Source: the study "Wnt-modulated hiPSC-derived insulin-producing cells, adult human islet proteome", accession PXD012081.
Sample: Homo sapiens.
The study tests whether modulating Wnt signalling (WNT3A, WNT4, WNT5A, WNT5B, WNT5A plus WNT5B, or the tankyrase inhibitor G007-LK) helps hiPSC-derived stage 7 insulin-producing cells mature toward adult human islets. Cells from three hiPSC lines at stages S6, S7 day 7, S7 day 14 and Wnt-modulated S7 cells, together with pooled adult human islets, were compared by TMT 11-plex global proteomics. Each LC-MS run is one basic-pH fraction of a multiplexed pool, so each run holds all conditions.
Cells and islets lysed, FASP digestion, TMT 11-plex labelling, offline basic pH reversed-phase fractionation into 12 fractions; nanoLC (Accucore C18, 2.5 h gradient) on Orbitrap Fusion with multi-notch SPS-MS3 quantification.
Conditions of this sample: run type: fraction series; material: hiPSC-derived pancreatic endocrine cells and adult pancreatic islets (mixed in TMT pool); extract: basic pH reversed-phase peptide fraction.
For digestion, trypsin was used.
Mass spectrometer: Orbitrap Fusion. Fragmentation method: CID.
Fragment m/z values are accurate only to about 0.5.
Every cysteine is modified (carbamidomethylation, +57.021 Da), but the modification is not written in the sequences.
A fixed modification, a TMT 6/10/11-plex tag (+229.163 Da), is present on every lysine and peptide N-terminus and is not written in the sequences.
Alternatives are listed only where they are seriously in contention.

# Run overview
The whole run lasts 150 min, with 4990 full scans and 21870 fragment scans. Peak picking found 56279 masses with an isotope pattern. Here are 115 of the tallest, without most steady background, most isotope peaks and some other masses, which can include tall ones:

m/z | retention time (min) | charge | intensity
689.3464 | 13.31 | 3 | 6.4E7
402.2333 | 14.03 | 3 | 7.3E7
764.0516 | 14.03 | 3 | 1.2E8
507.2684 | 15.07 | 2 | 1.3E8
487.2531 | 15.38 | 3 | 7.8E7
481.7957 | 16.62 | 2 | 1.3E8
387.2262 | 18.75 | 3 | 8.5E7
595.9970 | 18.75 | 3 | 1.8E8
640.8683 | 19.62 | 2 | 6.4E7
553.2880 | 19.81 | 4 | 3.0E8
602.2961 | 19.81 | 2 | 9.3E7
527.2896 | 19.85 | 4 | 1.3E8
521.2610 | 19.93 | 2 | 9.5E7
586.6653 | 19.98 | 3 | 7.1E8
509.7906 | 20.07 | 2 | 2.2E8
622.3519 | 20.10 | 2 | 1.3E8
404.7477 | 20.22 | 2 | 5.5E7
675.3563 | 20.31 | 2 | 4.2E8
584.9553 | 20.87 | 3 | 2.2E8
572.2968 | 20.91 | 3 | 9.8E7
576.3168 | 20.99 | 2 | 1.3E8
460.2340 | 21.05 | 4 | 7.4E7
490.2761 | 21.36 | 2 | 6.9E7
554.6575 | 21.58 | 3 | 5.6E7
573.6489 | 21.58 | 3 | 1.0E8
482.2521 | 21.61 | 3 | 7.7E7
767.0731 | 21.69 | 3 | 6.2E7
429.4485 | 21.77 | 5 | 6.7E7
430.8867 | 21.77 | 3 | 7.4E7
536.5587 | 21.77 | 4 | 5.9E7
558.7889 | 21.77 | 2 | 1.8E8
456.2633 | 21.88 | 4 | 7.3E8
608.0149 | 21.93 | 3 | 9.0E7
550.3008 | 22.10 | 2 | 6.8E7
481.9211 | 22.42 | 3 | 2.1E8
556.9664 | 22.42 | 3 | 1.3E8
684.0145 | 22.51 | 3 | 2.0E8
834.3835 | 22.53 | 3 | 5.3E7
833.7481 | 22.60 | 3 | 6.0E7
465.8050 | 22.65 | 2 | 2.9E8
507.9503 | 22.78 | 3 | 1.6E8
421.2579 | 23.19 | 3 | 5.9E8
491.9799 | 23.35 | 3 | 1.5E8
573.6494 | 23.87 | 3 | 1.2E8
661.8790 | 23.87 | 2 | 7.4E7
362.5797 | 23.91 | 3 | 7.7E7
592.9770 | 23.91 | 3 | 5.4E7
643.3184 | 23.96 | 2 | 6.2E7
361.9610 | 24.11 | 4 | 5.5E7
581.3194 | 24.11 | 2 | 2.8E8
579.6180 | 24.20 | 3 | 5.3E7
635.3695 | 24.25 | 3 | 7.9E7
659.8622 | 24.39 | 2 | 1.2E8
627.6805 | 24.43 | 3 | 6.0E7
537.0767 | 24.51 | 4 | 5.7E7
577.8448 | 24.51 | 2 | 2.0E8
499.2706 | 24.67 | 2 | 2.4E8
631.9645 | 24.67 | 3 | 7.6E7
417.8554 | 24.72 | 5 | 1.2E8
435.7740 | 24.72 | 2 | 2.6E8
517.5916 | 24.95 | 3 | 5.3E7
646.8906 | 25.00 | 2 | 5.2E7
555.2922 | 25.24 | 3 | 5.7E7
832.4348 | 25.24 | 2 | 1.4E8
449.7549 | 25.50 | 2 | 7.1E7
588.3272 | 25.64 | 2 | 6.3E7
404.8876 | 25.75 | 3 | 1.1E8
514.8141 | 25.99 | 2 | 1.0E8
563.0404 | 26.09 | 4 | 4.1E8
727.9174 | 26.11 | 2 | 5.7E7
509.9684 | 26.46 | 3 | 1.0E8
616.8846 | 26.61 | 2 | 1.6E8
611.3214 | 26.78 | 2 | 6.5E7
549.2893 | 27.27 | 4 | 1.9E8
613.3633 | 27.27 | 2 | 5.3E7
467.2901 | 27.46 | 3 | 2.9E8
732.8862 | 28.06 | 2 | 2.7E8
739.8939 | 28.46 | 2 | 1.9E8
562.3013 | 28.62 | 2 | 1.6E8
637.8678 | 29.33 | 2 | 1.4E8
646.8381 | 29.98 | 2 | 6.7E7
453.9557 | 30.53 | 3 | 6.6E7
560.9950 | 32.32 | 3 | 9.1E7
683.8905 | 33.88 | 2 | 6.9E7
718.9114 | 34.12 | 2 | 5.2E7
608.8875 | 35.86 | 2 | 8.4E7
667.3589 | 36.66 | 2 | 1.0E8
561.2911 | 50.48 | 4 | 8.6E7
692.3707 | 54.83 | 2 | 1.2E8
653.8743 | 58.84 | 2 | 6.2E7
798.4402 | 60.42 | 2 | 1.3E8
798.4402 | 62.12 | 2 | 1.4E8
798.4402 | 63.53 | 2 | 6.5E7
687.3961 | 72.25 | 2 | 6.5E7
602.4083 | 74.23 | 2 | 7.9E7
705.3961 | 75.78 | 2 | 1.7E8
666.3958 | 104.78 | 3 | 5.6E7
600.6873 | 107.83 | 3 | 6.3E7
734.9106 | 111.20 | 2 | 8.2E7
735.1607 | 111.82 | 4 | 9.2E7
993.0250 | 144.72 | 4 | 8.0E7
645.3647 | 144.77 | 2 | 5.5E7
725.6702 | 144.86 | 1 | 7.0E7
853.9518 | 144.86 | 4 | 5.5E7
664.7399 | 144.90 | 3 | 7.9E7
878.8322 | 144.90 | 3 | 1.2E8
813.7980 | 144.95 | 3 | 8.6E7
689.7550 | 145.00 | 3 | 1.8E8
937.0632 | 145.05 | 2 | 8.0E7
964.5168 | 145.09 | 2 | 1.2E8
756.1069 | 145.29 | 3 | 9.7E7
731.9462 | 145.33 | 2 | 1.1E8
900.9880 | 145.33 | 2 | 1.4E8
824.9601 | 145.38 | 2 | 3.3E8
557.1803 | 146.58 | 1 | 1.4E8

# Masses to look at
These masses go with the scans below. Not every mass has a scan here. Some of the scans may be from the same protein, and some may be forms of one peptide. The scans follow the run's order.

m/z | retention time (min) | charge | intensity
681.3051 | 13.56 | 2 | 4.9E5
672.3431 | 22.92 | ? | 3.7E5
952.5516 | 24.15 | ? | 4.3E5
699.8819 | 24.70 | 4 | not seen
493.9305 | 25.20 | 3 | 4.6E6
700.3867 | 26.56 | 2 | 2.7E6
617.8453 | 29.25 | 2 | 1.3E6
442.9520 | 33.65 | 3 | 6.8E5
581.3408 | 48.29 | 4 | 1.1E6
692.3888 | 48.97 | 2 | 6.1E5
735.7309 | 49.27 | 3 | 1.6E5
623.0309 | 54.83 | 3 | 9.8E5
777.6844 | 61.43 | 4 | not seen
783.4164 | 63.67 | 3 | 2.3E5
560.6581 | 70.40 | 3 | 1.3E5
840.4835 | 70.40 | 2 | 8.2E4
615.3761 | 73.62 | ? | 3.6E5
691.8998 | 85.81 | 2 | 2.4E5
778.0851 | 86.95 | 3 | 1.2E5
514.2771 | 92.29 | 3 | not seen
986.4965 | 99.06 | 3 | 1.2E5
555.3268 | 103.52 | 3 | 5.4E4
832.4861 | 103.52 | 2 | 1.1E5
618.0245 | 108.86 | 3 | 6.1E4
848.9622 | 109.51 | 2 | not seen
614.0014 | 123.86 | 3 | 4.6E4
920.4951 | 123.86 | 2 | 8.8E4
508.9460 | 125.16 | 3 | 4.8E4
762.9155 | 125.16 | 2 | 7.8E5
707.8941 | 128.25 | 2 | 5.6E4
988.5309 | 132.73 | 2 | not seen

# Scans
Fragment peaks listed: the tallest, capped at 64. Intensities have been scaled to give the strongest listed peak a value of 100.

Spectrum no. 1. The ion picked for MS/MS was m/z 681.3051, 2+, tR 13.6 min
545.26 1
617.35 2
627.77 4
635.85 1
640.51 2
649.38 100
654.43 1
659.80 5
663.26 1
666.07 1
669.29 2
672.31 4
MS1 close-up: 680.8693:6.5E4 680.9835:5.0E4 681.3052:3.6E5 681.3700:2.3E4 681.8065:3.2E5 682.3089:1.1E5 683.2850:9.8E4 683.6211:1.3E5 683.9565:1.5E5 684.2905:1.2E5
Annotated peaks:
precursor-H2O²⁺ 672.31
Best match: GEEM[Oxidation]TFSCR
P(correct): 0.60
Next best: another sequence or form (confidence 0.40)
Protein: Neural cell adhesion molecule 2 (NCAM2, O15394), if the peptide is right

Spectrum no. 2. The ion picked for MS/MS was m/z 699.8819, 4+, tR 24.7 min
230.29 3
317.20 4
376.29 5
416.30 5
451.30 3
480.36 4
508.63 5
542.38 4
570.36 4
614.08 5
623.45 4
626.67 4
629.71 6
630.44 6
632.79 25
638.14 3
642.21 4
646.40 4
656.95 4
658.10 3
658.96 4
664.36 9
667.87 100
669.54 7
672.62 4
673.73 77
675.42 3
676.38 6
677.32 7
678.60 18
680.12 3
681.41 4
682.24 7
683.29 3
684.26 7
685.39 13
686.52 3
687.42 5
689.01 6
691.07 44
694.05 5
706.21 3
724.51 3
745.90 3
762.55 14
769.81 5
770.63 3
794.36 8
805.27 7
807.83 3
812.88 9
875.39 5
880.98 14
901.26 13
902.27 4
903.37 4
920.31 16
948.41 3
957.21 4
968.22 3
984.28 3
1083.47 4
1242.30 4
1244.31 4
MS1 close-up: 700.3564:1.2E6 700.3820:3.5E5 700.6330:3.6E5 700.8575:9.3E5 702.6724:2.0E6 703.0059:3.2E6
Annotated peaks:
b1 317.20
y1 376.29
b2 416.30
b4 570.36
b14³⁺ 632.79
b5 669.54
y4 676.38
y9²⁺ or y17³⁺ 762.55
y10²⁺ 812.88
y6 901.26
y6+i 902.27
y12²⁺ 920.31
Best match: SVPGVCGASQTHQKPQNGEK
P(correct): 0.99
Protein: Probable ATP-dependent RNA helicase DDX52 (DDX52, Q9Y2R4)

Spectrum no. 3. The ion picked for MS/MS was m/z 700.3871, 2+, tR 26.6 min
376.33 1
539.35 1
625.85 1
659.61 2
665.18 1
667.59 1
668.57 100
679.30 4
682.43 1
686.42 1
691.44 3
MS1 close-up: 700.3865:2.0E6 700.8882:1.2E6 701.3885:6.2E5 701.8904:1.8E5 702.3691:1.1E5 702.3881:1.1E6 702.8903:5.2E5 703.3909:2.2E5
Annotated peaks:
precursor-H2O²⁺ 691.44
Best match: DGM[Oxidation]QALYK
P(correct): 0.90
Protein: Hephaestin (HEPH, Q9BQS7)

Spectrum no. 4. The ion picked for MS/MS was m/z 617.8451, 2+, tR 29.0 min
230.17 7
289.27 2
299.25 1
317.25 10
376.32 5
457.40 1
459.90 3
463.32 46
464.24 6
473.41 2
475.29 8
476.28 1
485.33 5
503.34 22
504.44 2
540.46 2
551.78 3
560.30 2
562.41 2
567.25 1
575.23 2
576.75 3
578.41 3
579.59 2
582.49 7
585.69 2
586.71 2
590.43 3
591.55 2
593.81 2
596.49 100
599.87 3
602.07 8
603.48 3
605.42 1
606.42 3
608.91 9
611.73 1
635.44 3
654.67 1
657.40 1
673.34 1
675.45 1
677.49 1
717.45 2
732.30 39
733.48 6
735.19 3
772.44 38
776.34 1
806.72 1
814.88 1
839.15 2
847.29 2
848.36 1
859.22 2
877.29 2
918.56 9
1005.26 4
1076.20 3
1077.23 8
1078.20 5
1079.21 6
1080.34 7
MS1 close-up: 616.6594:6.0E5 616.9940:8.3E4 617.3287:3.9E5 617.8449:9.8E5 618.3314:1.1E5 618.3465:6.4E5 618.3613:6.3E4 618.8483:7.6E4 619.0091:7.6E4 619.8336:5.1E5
Annotated peaks:
a1 289.27
b1 317.25
y1 376.32
y6²⁺ 459.90
y2 463.32
y2+i 464.24
a2 475.29
b2-H2O 485.33
b2 503.34
b2+i 504.44
y3 578.41
b3-H2O 582.49
precursor-H2O²⁺ 608.91
y4 635.44
y5 732.30
y5+i 733.48
b5 772.44
y6 918.56
Best match: SWPGDSK
P(correct): 0.99
Protein: NACHT, LRR and PYD domains-containing protein 2 (NLRP2, Q9NX02)

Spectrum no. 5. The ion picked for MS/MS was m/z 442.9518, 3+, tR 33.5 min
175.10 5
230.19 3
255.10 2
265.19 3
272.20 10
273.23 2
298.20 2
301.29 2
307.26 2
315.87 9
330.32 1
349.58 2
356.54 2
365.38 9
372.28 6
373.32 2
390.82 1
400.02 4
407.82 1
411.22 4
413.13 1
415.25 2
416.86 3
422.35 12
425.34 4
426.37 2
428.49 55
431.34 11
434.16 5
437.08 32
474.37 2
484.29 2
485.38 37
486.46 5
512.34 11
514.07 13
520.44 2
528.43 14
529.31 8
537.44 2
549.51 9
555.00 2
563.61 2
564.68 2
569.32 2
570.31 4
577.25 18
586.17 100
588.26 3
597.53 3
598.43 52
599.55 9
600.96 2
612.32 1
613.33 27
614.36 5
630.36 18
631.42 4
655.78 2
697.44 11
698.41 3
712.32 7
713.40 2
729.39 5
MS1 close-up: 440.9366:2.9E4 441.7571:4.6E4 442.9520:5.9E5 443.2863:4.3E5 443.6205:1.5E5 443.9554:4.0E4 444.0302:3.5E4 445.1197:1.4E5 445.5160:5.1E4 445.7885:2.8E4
Annotated peaks:
y1 175.10
y4²⁺ 265.19
y2 272.20
b1 301.29
y5²⁺ 315.87
y6²⁺ 365.38
b2 372.28
b2+i 373.32
y3-NH3 411.22
precursor-H2O³⁺ 437.08
b3 485.38
b3+i 486.46
y4-NH3 512.34
y9²⁺ 514.07
b8²⁺ 528.43
b9²⁺ 577.25
b4 598.43
b4+i 599.55
y5-NH3 613.33
y5-NH3+i 614.36
y5 630.36
y5+i 631.42
b5 697.44
b5+i 698.41
y6 729.39
Best match: AALLVTTRPR
P(correct): 0.99
Protein: NACHT, LRR and PYD domains-containing protein 2 (NLRP2, Q9NX02) (or a close relative)

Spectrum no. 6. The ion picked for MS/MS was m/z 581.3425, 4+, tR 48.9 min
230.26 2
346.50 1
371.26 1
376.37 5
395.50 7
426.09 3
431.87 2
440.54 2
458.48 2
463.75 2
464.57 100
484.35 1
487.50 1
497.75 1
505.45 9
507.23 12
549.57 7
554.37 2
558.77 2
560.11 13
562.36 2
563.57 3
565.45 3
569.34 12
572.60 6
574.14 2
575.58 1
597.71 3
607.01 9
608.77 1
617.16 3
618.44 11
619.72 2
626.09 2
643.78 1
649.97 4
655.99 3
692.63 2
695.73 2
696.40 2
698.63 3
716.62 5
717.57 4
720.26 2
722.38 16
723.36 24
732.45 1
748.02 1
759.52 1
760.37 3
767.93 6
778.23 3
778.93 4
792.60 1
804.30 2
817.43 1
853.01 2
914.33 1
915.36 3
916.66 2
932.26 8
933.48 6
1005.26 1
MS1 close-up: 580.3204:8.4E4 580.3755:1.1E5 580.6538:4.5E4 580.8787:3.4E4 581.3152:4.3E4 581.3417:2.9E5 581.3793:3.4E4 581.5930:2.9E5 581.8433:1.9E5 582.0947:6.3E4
Annotated peaks:
y1 376.37
b3²⁺ 395.50
b6³⁺ 464.57
y2 505.45
b7³⁺ 507.23
b8³⁺ 569.34
b9³⁺ 607.01
y3 618.44
Best match: SKDKEDQWLEK
P(correct): 0.99
Protein: Neural cell adhesion molecule 2 (NCAM2, O15394)

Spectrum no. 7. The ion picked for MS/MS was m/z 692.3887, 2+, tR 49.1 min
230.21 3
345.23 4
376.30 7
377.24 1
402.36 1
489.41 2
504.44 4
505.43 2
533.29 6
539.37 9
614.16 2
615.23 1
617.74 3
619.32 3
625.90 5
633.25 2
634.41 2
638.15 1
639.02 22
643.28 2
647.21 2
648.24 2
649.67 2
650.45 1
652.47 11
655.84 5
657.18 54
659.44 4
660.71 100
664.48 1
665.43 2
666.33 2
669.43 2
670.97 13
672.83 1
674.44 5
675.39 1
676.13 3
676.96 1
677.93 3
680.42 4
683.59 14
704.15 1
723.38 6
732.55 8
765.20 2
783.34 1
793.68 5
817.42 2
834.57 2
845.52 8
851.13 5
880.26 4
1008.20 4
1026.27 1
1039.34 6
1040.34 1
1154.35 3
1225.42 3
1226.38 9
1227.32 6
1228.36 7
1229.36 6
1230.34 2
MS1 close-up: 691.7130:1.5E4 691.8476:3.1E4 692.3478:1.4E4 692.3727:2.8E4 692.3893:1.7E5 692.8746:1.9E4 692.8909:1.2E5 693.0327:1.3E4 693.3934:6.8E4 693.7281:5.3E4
Annotated peaks:
b1 345.23
y1 376.30
y1+i 377.24
b3 533.29
y2 539.37
y3 652.47
precursor-H2O²⁺ 683.59
y4 723.38
b5 732.55
y5-NH3 834.57
b6 845.52
Best match: DGMQALYK
P(correct): 0.99
Protein: Hephaestin (HEPH, Q9BQS7)

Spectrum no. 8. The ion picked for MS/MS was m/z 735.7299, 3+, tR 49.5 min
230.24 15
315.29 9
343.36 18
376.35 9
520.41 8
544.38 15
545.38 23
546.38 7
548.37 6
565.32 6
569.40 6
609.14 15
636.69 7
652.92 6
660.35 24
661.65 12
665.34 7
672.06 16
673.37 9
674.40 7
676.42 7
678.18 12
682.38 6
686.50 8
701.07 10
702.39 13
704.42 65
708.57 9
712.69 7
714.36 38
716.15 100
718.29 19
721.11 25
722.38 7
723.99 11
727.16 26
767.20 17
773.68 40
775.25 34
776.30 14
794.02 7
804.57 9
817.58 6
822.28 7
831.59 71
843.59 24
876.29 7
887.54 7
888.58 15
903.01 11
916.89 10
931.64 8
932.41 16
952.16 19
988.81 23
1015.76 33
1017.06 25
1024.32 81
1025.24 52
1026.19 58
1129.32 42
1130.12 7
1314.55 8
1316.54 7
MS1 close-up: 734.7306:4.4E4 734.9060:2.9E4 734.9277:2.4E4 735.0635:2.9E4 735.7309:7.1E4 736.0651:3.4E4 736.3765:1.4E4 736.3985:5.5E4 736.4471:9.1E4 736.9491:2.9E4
Annotated peaks:
a1 315.29
b1 343.36
y4 544.38
b3 545.38
b3+i 546.38
y8²⁺ 609.14
b4 660.35
y9²⁺ 665.34
y5 673.37
b9²⁺ 702.39
y10²⁺ 716.15
b10²⁺ 767.20
y11²⁺ 773.68
b5 775.25
b5+i 776.30
b6 876.29
y14²⁺ 932.41
b13²⁺ 952.16
b14²⁺ 1015.76
Best match: LSDDN[Deamidated]TIGKEEIQQR
P(correct): 0.99
Protein: Spectrin alpha chain, non-erythrocytic 1 (SPTAN1, Q13813)

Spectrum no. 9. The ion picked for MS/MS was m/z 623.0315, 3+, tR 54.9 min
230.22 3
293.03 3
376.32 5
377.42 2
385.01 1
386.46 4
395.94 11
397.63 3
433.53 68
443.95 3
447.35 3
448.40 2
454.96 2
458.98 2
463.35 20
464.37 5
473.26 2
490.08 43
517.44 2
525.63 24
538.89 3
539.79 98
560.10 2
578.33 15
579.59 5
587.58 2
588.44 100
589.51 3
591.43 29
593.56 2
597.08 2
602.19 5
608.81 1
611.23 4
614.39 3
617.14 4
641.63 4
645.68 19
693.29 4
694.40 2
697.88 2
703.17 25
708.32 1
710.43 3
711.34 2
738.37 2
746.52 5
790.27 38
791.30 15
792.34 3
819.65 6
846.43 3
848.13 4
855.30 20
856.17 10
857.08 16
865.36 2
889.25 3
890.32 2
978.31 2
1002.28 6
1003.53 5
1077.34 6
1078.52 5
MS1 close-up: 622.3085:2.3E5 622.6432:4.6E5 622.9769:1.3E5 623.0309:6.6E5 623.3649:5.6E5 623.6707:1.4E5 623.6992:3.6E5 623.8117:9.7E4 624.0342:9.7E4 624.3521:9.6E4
Annotated peaks:
y1 376.32
y5²⁺ 395.94
b3²⁺ 433.53
y2 463.35
y2+i 464.37
b4²⁺ 490.08
b5²⁺ 539.79
y3 578.33
precursor-H2O³⁺ 617.14
b7²⁺ 645.68
y4 693.29
y4+i 694.40
b8²⁺ 703.17
b9²⁺ 746.52
y5 790.27
y5+i 791.30
Best match: YKDLVPDN[Deamidated]SK
P(correct): 0.98
Protein: RNA transcription, translation and transport factor protein (RTRAF, Q9Y224)

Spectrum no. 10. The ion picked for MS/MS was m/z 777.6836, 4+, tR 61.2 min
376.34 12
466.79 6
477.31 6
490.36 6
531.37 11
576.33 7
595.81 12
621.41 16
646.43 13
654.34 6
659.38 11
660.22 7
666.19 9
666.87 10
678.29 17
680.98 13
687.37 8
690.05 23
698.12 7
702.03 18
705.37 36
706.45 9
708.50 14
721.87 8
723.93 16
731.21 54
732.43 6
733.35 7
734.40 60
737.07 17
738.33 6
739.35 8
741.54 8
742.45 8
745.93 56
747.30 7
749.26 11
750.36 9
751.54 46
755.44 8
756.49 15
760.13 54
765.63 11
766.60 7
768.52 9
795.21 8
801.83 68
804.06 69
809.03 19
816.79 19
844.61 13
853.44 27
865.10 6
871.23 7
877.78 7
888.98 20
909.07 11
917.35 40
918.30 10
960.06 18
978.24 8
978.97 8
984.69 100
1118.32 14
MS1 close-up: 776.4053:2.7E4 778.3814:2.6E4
Annotated peaks:
y1 376.34
b4²⁺ 466.79
y2 477.31
b5²⁺ 531.37
y3 576.33
b6²⁺ 595.81
b7²⁺ 646.43
y4-H2O 687.37
b8²⁺ 690.05
y9²⁺ 702.03
y4 705.37
y4+i 706.45
b14³⁺ 731.21
y10-H2O²⁺ 742.45
y10²⁺ 751.54
b16³⁺ 801.83
b10²⁺ 804.06
y11²⁺ 809.03
b11-H2O²⁺ 844.61
b11²⁺ 853.44
b12²⁺ 888.98
Best match: ESKEEETSIDVAGKPN[Deamidated]EVTK
P(correct): 0.98
Protein: Monocarboxylate transporter 1 (SLC16A1, P53985)

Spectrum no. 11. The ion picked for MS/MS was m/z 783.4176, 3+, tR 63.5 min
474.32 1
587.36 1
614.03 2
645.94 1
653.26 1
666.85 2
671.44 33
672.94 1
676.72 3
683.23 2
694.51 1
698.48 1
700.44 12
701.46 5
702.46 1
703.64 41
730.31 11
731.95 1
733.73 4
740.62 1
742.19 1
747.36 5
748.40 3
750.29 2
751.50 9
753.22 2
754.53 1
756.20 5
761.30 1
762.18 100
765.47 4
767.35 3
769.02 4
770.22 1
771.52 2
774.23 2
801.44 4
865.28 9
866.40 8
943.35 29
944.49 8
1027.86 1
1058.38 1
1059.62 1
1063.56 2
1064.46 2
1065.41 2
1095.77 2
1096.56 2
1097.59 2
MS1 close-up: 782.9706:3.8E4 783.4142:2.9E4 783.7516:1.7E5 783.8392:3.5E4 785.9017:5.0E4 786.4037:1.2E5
Annotated peaks:
b8²⁺ 703.64
b4-NH3 or y6-NH3 730.31
y8 943.35
y8+i 944.49
Best match: LQM[Oxidation]EKGEDPVPTCLTR
P(correct): 0.90
Protein: NACHT, LRR and PYD domains-containing protein 2 (NLRP2, Q9NX02) (or a close relative)

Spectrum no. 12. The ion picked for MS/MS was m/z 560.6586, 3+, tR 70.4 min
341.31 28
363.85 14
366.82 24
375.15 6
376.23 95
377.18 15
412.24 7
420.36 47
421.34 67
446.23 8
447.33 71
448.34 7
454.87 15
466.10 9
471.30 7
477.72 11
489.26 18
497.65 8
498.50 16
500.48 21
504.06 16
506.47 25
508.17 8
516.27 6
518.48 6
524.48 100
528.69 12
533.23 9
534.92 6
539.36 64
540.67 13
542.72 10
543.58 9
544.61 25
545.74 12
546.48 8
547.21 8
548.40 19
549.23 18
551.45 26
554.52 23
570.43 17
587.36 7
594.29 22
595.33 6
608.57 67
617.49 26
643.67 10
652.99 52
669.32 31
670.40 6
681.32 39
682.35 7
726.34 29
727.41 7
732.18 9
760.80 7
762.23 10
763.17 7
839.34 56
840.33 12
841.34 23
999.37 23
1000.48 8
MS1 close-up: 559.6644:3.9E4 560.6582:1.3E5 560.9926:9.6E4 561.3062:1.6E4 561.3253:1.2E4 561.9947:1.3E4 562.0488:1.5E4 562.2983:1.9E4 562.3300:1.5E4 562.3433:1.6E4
Annotated peaks:
y4²⁺ 341.31
b5²⁺ 363.85
y1 376.23
y1+i 377.18
b6²⁺ 420.36
y5²⁺ 421.34
y2 447.33
y2+i 448.34
b2 471.30
y6²⁺ 477.72
b7²⁺ 500.48
y7²⁺ 506.47
b8-H2O²⁺ 534.92
b3 570.43
y3 594.29
y3+i 595.33
b9-H2O²⁺ 608.57
b9²⁺ 617.49
b10²⁺ 652.99
b4 669.32
b4+i 670.40
y4 681.32
y4+i 682.35
b5 726.34
b5+i 727.41
b6 839.34
b6+i 840.33
y5 841.34
b7 999.37
b7+i 1000.48
Best match: QIVVGICSM[Oxidation]AK
P(correct): 0.99
Protein: Inositol hexakisphosphate and diphosphoinositol-pentakisphosphate kinase 2 (PPIP5K2, O43314)

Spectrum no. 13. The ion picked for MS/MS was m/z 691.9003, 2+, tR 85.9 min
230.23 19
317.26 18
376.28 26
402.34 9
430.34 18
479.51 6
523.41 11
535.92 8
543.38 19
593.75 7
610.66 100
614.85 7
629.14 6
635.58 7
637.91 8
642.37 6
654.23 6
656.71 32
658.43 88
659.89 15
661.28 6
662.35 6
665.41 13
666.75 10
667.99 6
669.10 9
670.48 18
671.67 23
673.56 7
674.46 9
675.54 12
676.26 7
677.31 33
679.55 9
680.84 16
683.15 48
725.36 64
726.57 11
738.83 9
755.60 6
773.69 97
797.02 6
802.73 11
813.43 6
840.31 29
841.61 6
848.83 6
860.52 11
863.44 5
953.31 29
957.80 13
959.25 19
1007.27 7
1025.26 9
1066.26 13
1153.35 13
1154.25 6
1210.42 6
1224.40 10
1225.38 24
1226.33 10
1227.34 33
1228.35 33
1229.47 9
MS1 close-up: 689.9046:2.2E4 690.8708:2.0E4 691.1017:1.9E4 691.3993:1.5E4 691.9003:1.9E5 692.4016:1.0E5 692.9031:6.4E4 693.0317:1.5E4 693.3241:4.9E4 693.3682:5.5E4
Annotated peaks:
b1 317.26
y1 376.28
a2 402.34
b2 430.34
y2 523.41
b3 543.38
y3 610.66
b4 658.43
precursor-H2O²⁺ 683.15
y4 725.36
b5-H2O 755.60
b5 773.69
y5 840.31
b6 860.52
y6 953.31
Best match: SILDDSFK
P(correct): 0.99
Protein: Hephaestin (HEPH, Q9BQS7)

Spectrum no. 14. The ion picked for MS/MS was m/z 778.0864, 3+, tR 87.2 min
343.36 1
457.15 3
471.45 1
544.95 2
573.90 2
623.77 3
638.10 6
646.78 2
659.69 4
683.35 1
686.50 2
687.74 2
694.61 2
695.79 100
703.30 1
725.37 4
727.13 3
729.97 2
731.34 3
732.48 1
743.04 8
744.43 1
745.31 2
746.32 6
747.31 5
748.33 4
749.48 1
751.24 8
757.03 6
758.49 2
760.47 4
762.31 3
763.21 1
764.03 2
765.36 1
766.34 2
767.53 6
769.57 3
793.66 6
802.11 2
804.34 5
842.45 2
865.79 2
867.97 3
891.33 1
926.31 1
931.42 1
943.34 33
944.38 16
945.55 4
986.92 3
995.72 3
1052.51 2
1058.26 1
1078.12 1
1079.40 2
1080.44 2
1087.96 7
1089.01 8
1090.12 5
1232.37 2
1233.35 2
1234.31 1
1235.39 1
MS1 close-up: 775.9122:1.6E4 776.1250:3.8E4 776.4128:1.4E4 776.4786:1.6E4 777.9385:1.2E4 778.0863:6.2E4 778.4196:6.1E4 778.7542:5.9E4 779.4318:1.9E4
Annotated peaks:
b8²⁺ 695.79
b4 731.34
b4+i 732.48
b10²⁺ 793.66
y8 943.34
y8+i 944.38
y15²⁺ 995.72
Best match: LQMEKGEDPVPTCLTR
P(correct): 0.99
Protein: NACHT, LRR and PYD domains-containing protein 2 (NLRP2, Q9NX02) (or a close relative)

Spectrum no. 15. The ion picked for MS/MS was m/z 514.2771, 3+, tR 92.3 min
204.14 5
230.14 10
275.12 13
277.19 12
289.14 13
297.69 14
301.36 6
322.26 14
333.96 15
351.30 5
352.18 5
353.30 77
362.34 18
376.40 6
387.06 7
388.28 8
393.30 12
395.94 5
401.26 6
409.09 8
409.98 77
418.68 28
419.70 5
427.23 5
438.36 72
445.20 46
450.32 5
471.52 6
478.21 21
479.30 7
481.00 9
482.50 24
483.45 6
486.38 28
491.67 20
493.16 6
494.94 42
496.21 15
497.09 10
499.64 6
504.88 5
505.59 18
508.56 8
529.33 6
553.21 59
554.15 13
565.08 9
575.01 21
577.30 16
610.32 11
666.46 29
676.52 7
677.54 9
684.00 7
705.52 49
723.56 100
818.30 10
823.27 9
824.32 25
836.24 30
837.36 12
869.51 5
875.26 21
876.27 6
Annotated peaks:
y4²⁺ 277.19
y2 322.26
y5²⁺ 333.96
b4²⁺ or y6-H2O²⁺ 353.30
y6²⁺ 362.34
y3 393.30
b5²⁺ 409.98
y7²⁺ 418.68
b6²⁺ 438.36
a2 450.32
b2 478.21
b2+i 479.30
b7²⁺ 494.94
y4 553.21
y4+i 554.15
b8²⁺ 575.01
b3 577.30
b9²⁺ 610.32
y5 666.46
b10²⁺ 684.00
b4 705.52
y6 723.56
b5 818.30
y7 836.24
y7+i 837.36
Best match: TM[Oxidation]VQLGICAFR
P(correct): 0.99
Protein: Eukaryotic translation initiation factor 3 subunit C-like protein (EIF3CL, B5ME19) (or a close relative)

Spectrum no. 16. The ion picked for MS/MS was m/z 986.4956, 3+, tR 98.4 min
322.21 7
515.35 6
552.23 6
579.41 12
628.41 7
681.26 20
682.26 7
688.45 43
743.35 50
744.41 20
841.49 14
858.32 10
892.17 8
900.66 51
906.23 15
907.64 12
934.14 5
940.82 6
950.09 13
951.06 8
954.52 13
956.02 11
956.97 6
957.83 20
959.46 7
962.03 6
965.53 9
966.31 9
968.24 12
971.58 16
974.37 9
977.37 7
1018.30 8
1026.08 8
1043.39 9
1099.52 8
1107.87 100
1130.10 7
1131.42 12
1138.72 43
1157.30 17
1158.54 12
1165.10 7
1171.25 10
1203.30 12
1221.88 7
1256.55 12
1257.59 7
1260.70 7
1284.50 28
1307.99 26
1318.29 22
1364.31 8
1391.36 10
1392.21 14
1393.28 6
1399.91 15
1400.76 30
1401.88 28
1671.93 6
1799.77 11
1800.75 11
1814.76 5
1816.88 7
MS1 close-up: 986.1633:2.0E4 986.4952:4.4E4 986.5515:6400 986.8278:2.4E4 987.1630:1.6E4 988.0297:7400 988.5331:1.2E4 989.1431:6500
Annotated peaks:
y2 322.21
b3 515.35
y4 552.23
b8²⁺ 579.41
b4 628.41
y5 681.26
y5+i 682.26
b5 743.35
b5+i 744.41
y13²⁺ 900.66
b6 906.23
y14²⁺ 957.83
y15²⁺ 1026.08
b7 1043.39
y16²⁺ 1107.87
b16²⁺ 1138.72
b8 1157.30
y17²⁺ 1165.10
b17²⁺ 1203.30
y18²⁺ 1221.88
y20²⁺ 1307.99
b19²⁺ 1318.29
b20²⁺ 1391.36
y13 1799.77
y13+i 1800.75
Best match: LTALDYHNPAGFNCKDETEFR picked at isotope +1
P(correct): 0.95
Protein: RNA transcription, translation and transport factor protein (RTRAF, Q9Y224)

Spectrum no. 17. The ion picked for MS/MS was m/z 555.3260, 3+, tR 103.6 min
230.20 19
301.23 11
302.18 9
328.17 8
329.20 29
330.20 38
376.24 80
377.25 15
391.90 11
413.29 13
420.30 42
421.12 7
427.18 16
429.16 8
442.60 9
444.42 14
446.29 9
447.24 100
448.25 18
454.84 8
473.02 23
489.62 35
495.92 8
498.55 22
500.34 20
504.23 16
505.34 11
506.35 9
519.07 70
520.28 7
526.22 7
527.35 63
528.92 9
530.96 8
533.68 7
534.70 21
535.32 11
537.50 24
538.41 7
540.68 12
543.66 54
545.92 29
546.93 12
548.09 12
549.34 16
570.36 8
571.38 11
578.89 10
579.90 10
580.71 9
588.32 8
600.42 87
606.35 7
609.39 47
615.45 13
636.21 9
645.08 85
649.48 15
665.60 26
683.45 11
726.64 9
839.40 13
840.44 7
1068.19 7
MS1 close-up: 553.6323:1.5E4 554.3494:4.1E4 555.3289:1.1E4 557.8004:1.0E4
Compared with scan 12, the neutral mass is about 16.00 Da lighter. The peaks in common include scan 12's b3, b5, b6, b6²⁺, b7²⁺, y1 and y2. Moved by the same mass, divided by the ion's charge: that scan's b9²⁺ to 609.39, b10²⁺ to 645.08, y4 to 665.60, y5²⁺ to 413.29, y7²⁺ to 498.55.
Annotated peaks:
a1 330.20
y1 376.24
y1+i 377.25
y5²⁺ 413.29
b6²⁺ 420.30
y2-H2O 429.16
y2 447.24
y2+i 448.25
y7²⁺ 498.55
b7²⁺ 500.34
b8²⁺ 543.66
y8²⁺ 548.09
precursor-H2O³⁺ 549.34
b3 570.36
y9-H2O²⁺ 588.32
b9-H2O²⁺ 600.42
b9²⁺ 609.39
b10²⁺ 645.08
y4 665.60
b5 726.64
b6 839.40
b6+i 840.44
Best match: QIVVGICSMAK
P(correct): 0.99
Protein: Inositol hexakisphosphate and diphosphoinositol-pentakisphosphate kinase 2 (PPIP5K2, O43314)

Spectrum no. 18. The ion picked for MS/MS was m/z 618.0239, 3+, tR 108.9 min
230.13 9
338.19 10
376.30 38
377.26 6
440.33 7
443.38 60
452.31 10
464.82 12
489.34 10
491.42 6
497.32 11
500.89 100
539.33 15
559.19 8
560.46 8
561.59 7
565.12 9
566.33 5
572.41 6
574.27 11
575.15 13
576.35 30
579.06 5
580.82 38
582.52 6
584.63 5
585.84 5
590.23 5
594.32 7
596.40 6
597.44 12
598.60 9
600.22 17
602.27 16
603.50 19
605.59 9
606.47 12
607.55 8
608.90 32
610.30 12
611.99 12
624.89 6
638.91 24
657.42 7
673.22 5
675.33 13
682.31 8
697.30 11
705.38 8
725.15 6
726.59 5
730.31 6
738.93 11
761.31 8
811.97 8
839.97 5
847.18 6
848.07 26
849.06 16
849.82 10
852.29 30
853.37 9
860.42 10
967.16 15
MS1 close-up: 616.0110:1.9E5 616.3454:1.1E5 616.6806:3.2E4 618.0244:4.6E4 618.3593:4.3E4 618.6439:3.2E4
Annotated peaks:
y1 376.30
y1+i 377.26
b6²⁺ 443.38
y2 489.34
b7²⁺ 500.89
y3-NH3 559.19
b8-H2O²⁺ 565.12
b8²⁺ 574.27
y3 576.35
b3 600.22
precursor-H2O³⁺ 611.99
b9²⁺ 638.91
b4 657.42
b10-H2O²⁺ 673.22
b10²⁺ 682.31
y4 705.38
b11²⁺ 738.93
y11²⁺ 761.31
y5 852.29
y5+i 853.37
Best match: TRLGLDDFESLK
P(correct): 0.99
Protein: Serine/threonine-protein kinase 38-like (STK38L, Q9Y2H1)

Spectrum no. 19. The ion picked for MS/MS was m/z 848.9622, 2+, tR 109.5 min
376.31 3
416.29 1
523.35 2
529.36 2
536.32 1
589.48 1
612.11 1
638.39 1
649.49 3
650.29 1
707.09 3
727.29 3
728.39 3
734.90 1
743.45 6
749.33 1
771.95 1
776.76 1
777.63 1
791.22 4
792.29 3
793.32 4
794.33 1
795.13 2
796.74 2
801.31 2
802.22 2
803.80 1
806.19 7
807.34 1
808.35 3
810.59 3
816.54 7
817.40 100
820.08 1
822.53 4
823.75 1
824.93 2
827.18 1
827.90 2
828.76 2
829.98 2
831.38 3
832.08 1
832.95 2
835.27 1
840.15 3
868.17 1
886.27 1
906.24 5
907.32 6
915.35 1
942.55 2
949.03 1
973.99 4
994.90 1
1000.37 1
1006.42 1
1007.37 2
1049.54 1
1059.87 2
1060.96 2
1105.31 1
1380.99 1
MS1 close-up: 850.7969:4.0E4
Annotated peaks:
y1 376.31
y3 649.49
y3+i 650.29
b4 791.22
Best match: WLM[Oxidation]DGTVLCK
P(correct): 0.90
Protein: Transgelin-3 (TAGLN3, Q9UI15)

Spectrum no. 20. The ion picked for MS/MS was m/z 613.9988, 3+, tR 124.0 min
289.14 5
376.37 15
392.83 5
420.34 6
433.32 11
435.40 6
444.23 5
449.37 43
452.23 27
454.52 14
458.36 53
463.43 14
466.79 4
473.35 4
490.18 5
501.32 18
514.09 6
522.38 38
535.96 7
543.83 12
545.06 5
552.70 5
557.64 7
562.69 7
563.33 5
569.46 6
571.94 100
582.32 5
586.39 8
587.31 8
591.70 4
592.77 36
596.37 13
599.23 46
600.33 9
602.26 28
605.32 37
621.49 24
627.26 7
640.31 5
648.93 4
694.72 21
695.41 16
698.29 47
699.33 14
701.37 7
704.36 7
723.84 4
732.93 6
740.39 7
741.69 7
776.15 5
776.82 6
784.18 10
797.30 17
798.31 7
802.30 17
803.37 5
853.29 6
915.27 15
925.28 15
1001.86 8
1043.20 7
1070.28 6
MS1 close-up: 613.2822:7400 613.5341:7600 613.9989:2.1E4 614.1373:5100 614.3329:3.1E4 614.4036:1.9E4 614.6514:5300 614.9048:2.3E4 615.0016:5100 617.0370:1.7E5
Annotated peaks:
y2 289.14
b7-H2O²⁺ 449.37
y3 452.23
b7²⁺ 458.36
y7²⁺ 463.43
a3 501.32
b8²⁺ 522.38
b9-H2O²⁺ 562.69
b9²⁺ 571.94
y4 599.23
y4+i 600.33
b10²⁺ 621.49
b11²⁺ 694.72
y5 698.29
y5+i 699.33
b5 701.37
y6 797.30
y6+i 798.31
b6 802.30
b6+i 803.37
b7 915.27
y7 925.28
Best match: AEVGDTIQVVFYNR
P(correct): 0.99
Protein: Hephaestin (HEPH, Q9BQS7)

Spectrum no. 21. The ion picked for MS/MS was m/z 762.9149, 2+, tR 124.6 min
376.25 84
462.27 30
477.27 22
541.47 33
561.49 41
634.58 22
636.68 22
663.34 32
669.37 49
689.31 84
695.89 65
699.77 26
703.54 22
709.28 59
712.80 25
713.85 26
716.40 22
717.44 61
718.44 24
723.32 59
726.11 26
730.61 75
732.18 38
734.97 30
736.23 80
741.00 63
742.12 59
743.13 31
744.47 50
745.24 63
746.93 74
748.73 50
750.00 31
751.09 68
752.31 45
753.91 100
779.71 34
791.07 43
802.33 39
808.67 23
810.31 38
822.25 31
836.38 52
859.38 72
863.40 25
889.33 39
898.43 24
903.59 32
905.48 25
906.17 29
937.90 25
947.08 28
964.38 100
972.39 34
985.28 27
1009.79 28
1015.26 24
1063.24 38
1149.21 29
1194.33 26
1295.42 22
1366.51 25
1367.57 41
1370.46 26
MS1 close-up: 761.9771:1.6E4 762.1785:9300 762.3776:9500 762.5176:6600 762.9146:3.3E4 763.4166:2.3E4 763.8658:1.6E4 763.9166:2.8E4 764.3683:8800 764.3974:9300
Relative to scan 15, this peptide measures about 15.99 Da lighter. Recurring here: that scan's y6 and y7. Shifted by that mass: scan 15's b2 to 462.27, b4 to 689.31, b5 to 802.33.
Annotated peaks:
b2 462.27
b4 689.31
y6 723.32
precursor-H2O²⁺ 753.91
b5 802.33
y7 836.38
b6 859.38
y8 964.38
Best match: TMVQLGICAFR
P(correct): 0.99
Protein: Eukaryotic translation initiation factor 3 subunit C-like protein (EIF3CL, B5ME19) (or a close relative)

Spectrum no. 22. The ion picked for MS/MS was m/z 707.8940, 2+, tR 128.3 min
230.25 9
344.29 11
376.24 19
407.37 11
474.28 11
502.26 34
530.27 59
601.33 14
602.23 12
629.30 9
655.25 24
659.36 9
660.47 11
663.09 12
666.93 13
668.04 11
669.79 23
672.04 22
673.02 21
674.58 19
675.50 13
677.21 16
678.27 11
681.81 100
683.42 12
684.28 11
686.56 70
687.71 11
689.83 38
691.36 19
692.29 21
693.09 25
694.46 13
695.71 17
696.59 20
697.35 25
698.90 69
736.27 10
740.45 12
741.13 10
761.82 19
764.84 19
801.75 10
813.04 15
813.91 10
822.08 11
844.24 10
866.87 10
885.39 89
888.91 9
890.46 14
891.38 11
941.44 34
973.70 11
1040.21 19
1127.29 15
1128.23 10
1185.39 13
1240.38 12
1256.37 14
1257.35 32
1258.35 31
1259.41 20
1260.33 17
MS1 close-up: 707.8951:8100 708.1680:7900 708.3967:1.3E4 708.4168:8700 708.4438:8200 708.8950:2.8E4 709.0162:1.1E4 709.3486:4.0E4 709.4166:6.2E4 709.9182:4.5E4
Annotated peaks:
b2 344.29
y4 474.28
a3 502.26
b3 530.27
precursor-H2O²⁺ 698.90
y7 885.39
b6 941.44
Best match: GGWPWQVSLR
P(correct): 0.99
Protein: Neurotrypsin (PRSS12, P56730)

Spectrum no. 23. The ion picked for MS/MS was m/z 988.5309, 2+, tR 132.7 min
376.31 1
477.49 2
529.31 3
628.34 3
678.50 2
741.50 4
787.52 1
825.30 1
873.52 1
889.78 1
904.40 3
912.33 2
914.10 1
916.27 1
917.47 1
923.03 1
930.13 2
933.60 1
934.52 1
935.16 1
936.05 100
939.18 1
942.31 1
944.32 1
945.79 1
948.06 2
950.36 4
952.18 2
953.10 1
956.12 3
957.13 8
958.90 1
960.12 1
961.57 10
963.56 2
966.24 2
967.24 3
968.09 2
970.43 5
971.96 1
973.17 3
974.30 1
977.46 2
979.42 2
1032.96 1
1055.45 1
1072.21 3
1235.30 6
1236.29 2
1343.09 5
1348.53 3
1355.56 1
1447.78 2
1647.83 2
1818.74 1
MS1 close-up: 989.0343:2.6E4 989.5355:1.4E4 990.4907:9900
Annotated peaks:
b3 529.31
b4 628.34
b5 741.50
b6 904.40
y10 1348.53
y11 1447.78
Best match: VAEVIYCSFGGTSK
P(correct): 0.90
Protein: Ubiquitin carboxyl-terminal hydrolase 32 (USP32, Q8NFA0)

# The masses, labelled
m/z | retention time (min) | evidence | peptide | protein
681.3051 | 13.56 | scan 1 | GEEM[Oxidation]TFSCR (uncertain) | NCAM2, if the peptide is right
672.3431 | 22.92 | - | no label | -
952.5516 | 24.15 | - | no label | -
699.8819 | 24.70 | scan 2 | SVPGVCGASQTHQKPQNGEK | DDX52
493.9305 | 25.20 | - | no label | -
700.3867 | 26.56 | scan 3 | DGM[Oxidation]QALYK | HEPH
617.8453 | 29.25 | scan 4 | SWPGDSK | NLRP2
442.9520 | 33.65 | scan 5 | AALLVTTRPR | NLRP2 (or a close relative)
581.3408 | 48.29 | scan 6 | SKDKEDQWLEK | NCAM2
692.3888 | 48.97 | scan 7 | DGMQALYK | HEPH
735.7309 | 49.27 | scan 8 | LSDDN[Deamidated]TIGKEEIQQR | SPTAN1
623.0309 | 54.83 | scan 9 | YKDLVPDN[Deamidated]SK | RTRAF
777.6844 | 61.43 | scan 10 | ESKEEETSIDVAGKPN[Deamidated]EVTK | SLC16A1
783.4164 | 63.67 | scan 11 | LQM[Oxidation]EKGEDPVPTCLTR | NLRP2 (or a close relative)
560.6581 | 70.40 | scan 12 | QIVVGICSM[Oxidation]AK | PPIP5K2
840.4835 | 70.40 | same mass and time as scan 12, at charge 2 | QIVVGICSM[Oxidation]AK | PPIP5K2
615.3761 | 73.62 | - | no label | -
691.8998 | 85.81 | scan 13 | SILDDSFK | HEPH
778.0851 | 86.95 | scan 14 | LQMEKGEDPVPTCLTR | NLRP2 (or a close relative)
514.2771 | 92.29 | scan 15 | TM[Oxidation]VQLGICAFR | EIF3CL (or a close relative)
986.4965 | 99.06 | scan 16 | LTALDYHNPAGFNCKDETEFR picked at isotope +1 | RTRAF
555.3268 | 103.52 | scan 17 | QIVVGICSMAK | PPIP5K2
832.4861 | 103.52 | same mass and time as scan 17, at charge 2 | QIVVGICSMAK | PPIP5K2
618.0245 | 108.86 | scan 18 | TRLGLDDFESLK | STK38L
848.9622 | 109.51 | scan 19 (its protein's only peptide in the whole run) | WLM[Oxidation]DGTVLCK | TAGLN3 (rests on one peptide)
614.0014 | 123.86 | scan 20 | AEVGDTIQVVFYNR | HEPH
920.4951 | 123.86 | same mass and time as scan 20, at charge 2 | AEVGDTIQVVFYNR | HEPH
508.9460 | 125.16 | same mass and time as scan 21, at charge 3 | TMVQLGICAFR | EIF3CL (or a close relative)
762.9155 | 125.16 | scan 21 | TMVQLGICAFR | EIF3CL (or a close relative)
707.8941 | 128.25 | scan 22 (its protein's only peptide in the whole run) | GGWPWQVSLR | PRSS12 (rests on one peptide)
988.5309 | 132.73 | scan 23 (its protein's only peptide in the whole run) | VAEVIYCSFGGTSK | USP32 (rests on one peptide)

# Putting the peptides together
- Scans 3, 7, 13 and 20: 3 peptides of Hephaestin (HEPH, Q9BQS7). These scans cover residues 355-362, 462-475 and 1145-1152 of its 1158 residues.
- Scans 4, 5, 11 and 14: 3 peptides of NACHT, LRR and PYD domains-containing protein 2 (NLRP2, Q9NX02). These scans cover residues 174-180, 330-339 and 410-425 of its 1062 residues. 2 of the peptides could also come from a close relative.
- Scans 9 and 16: 2 peptides of RNA transcription, translation and transport factor protein (RTRAF, Q9Y224). These scans cover residues 6-26 and 99-108 of its 244 residues.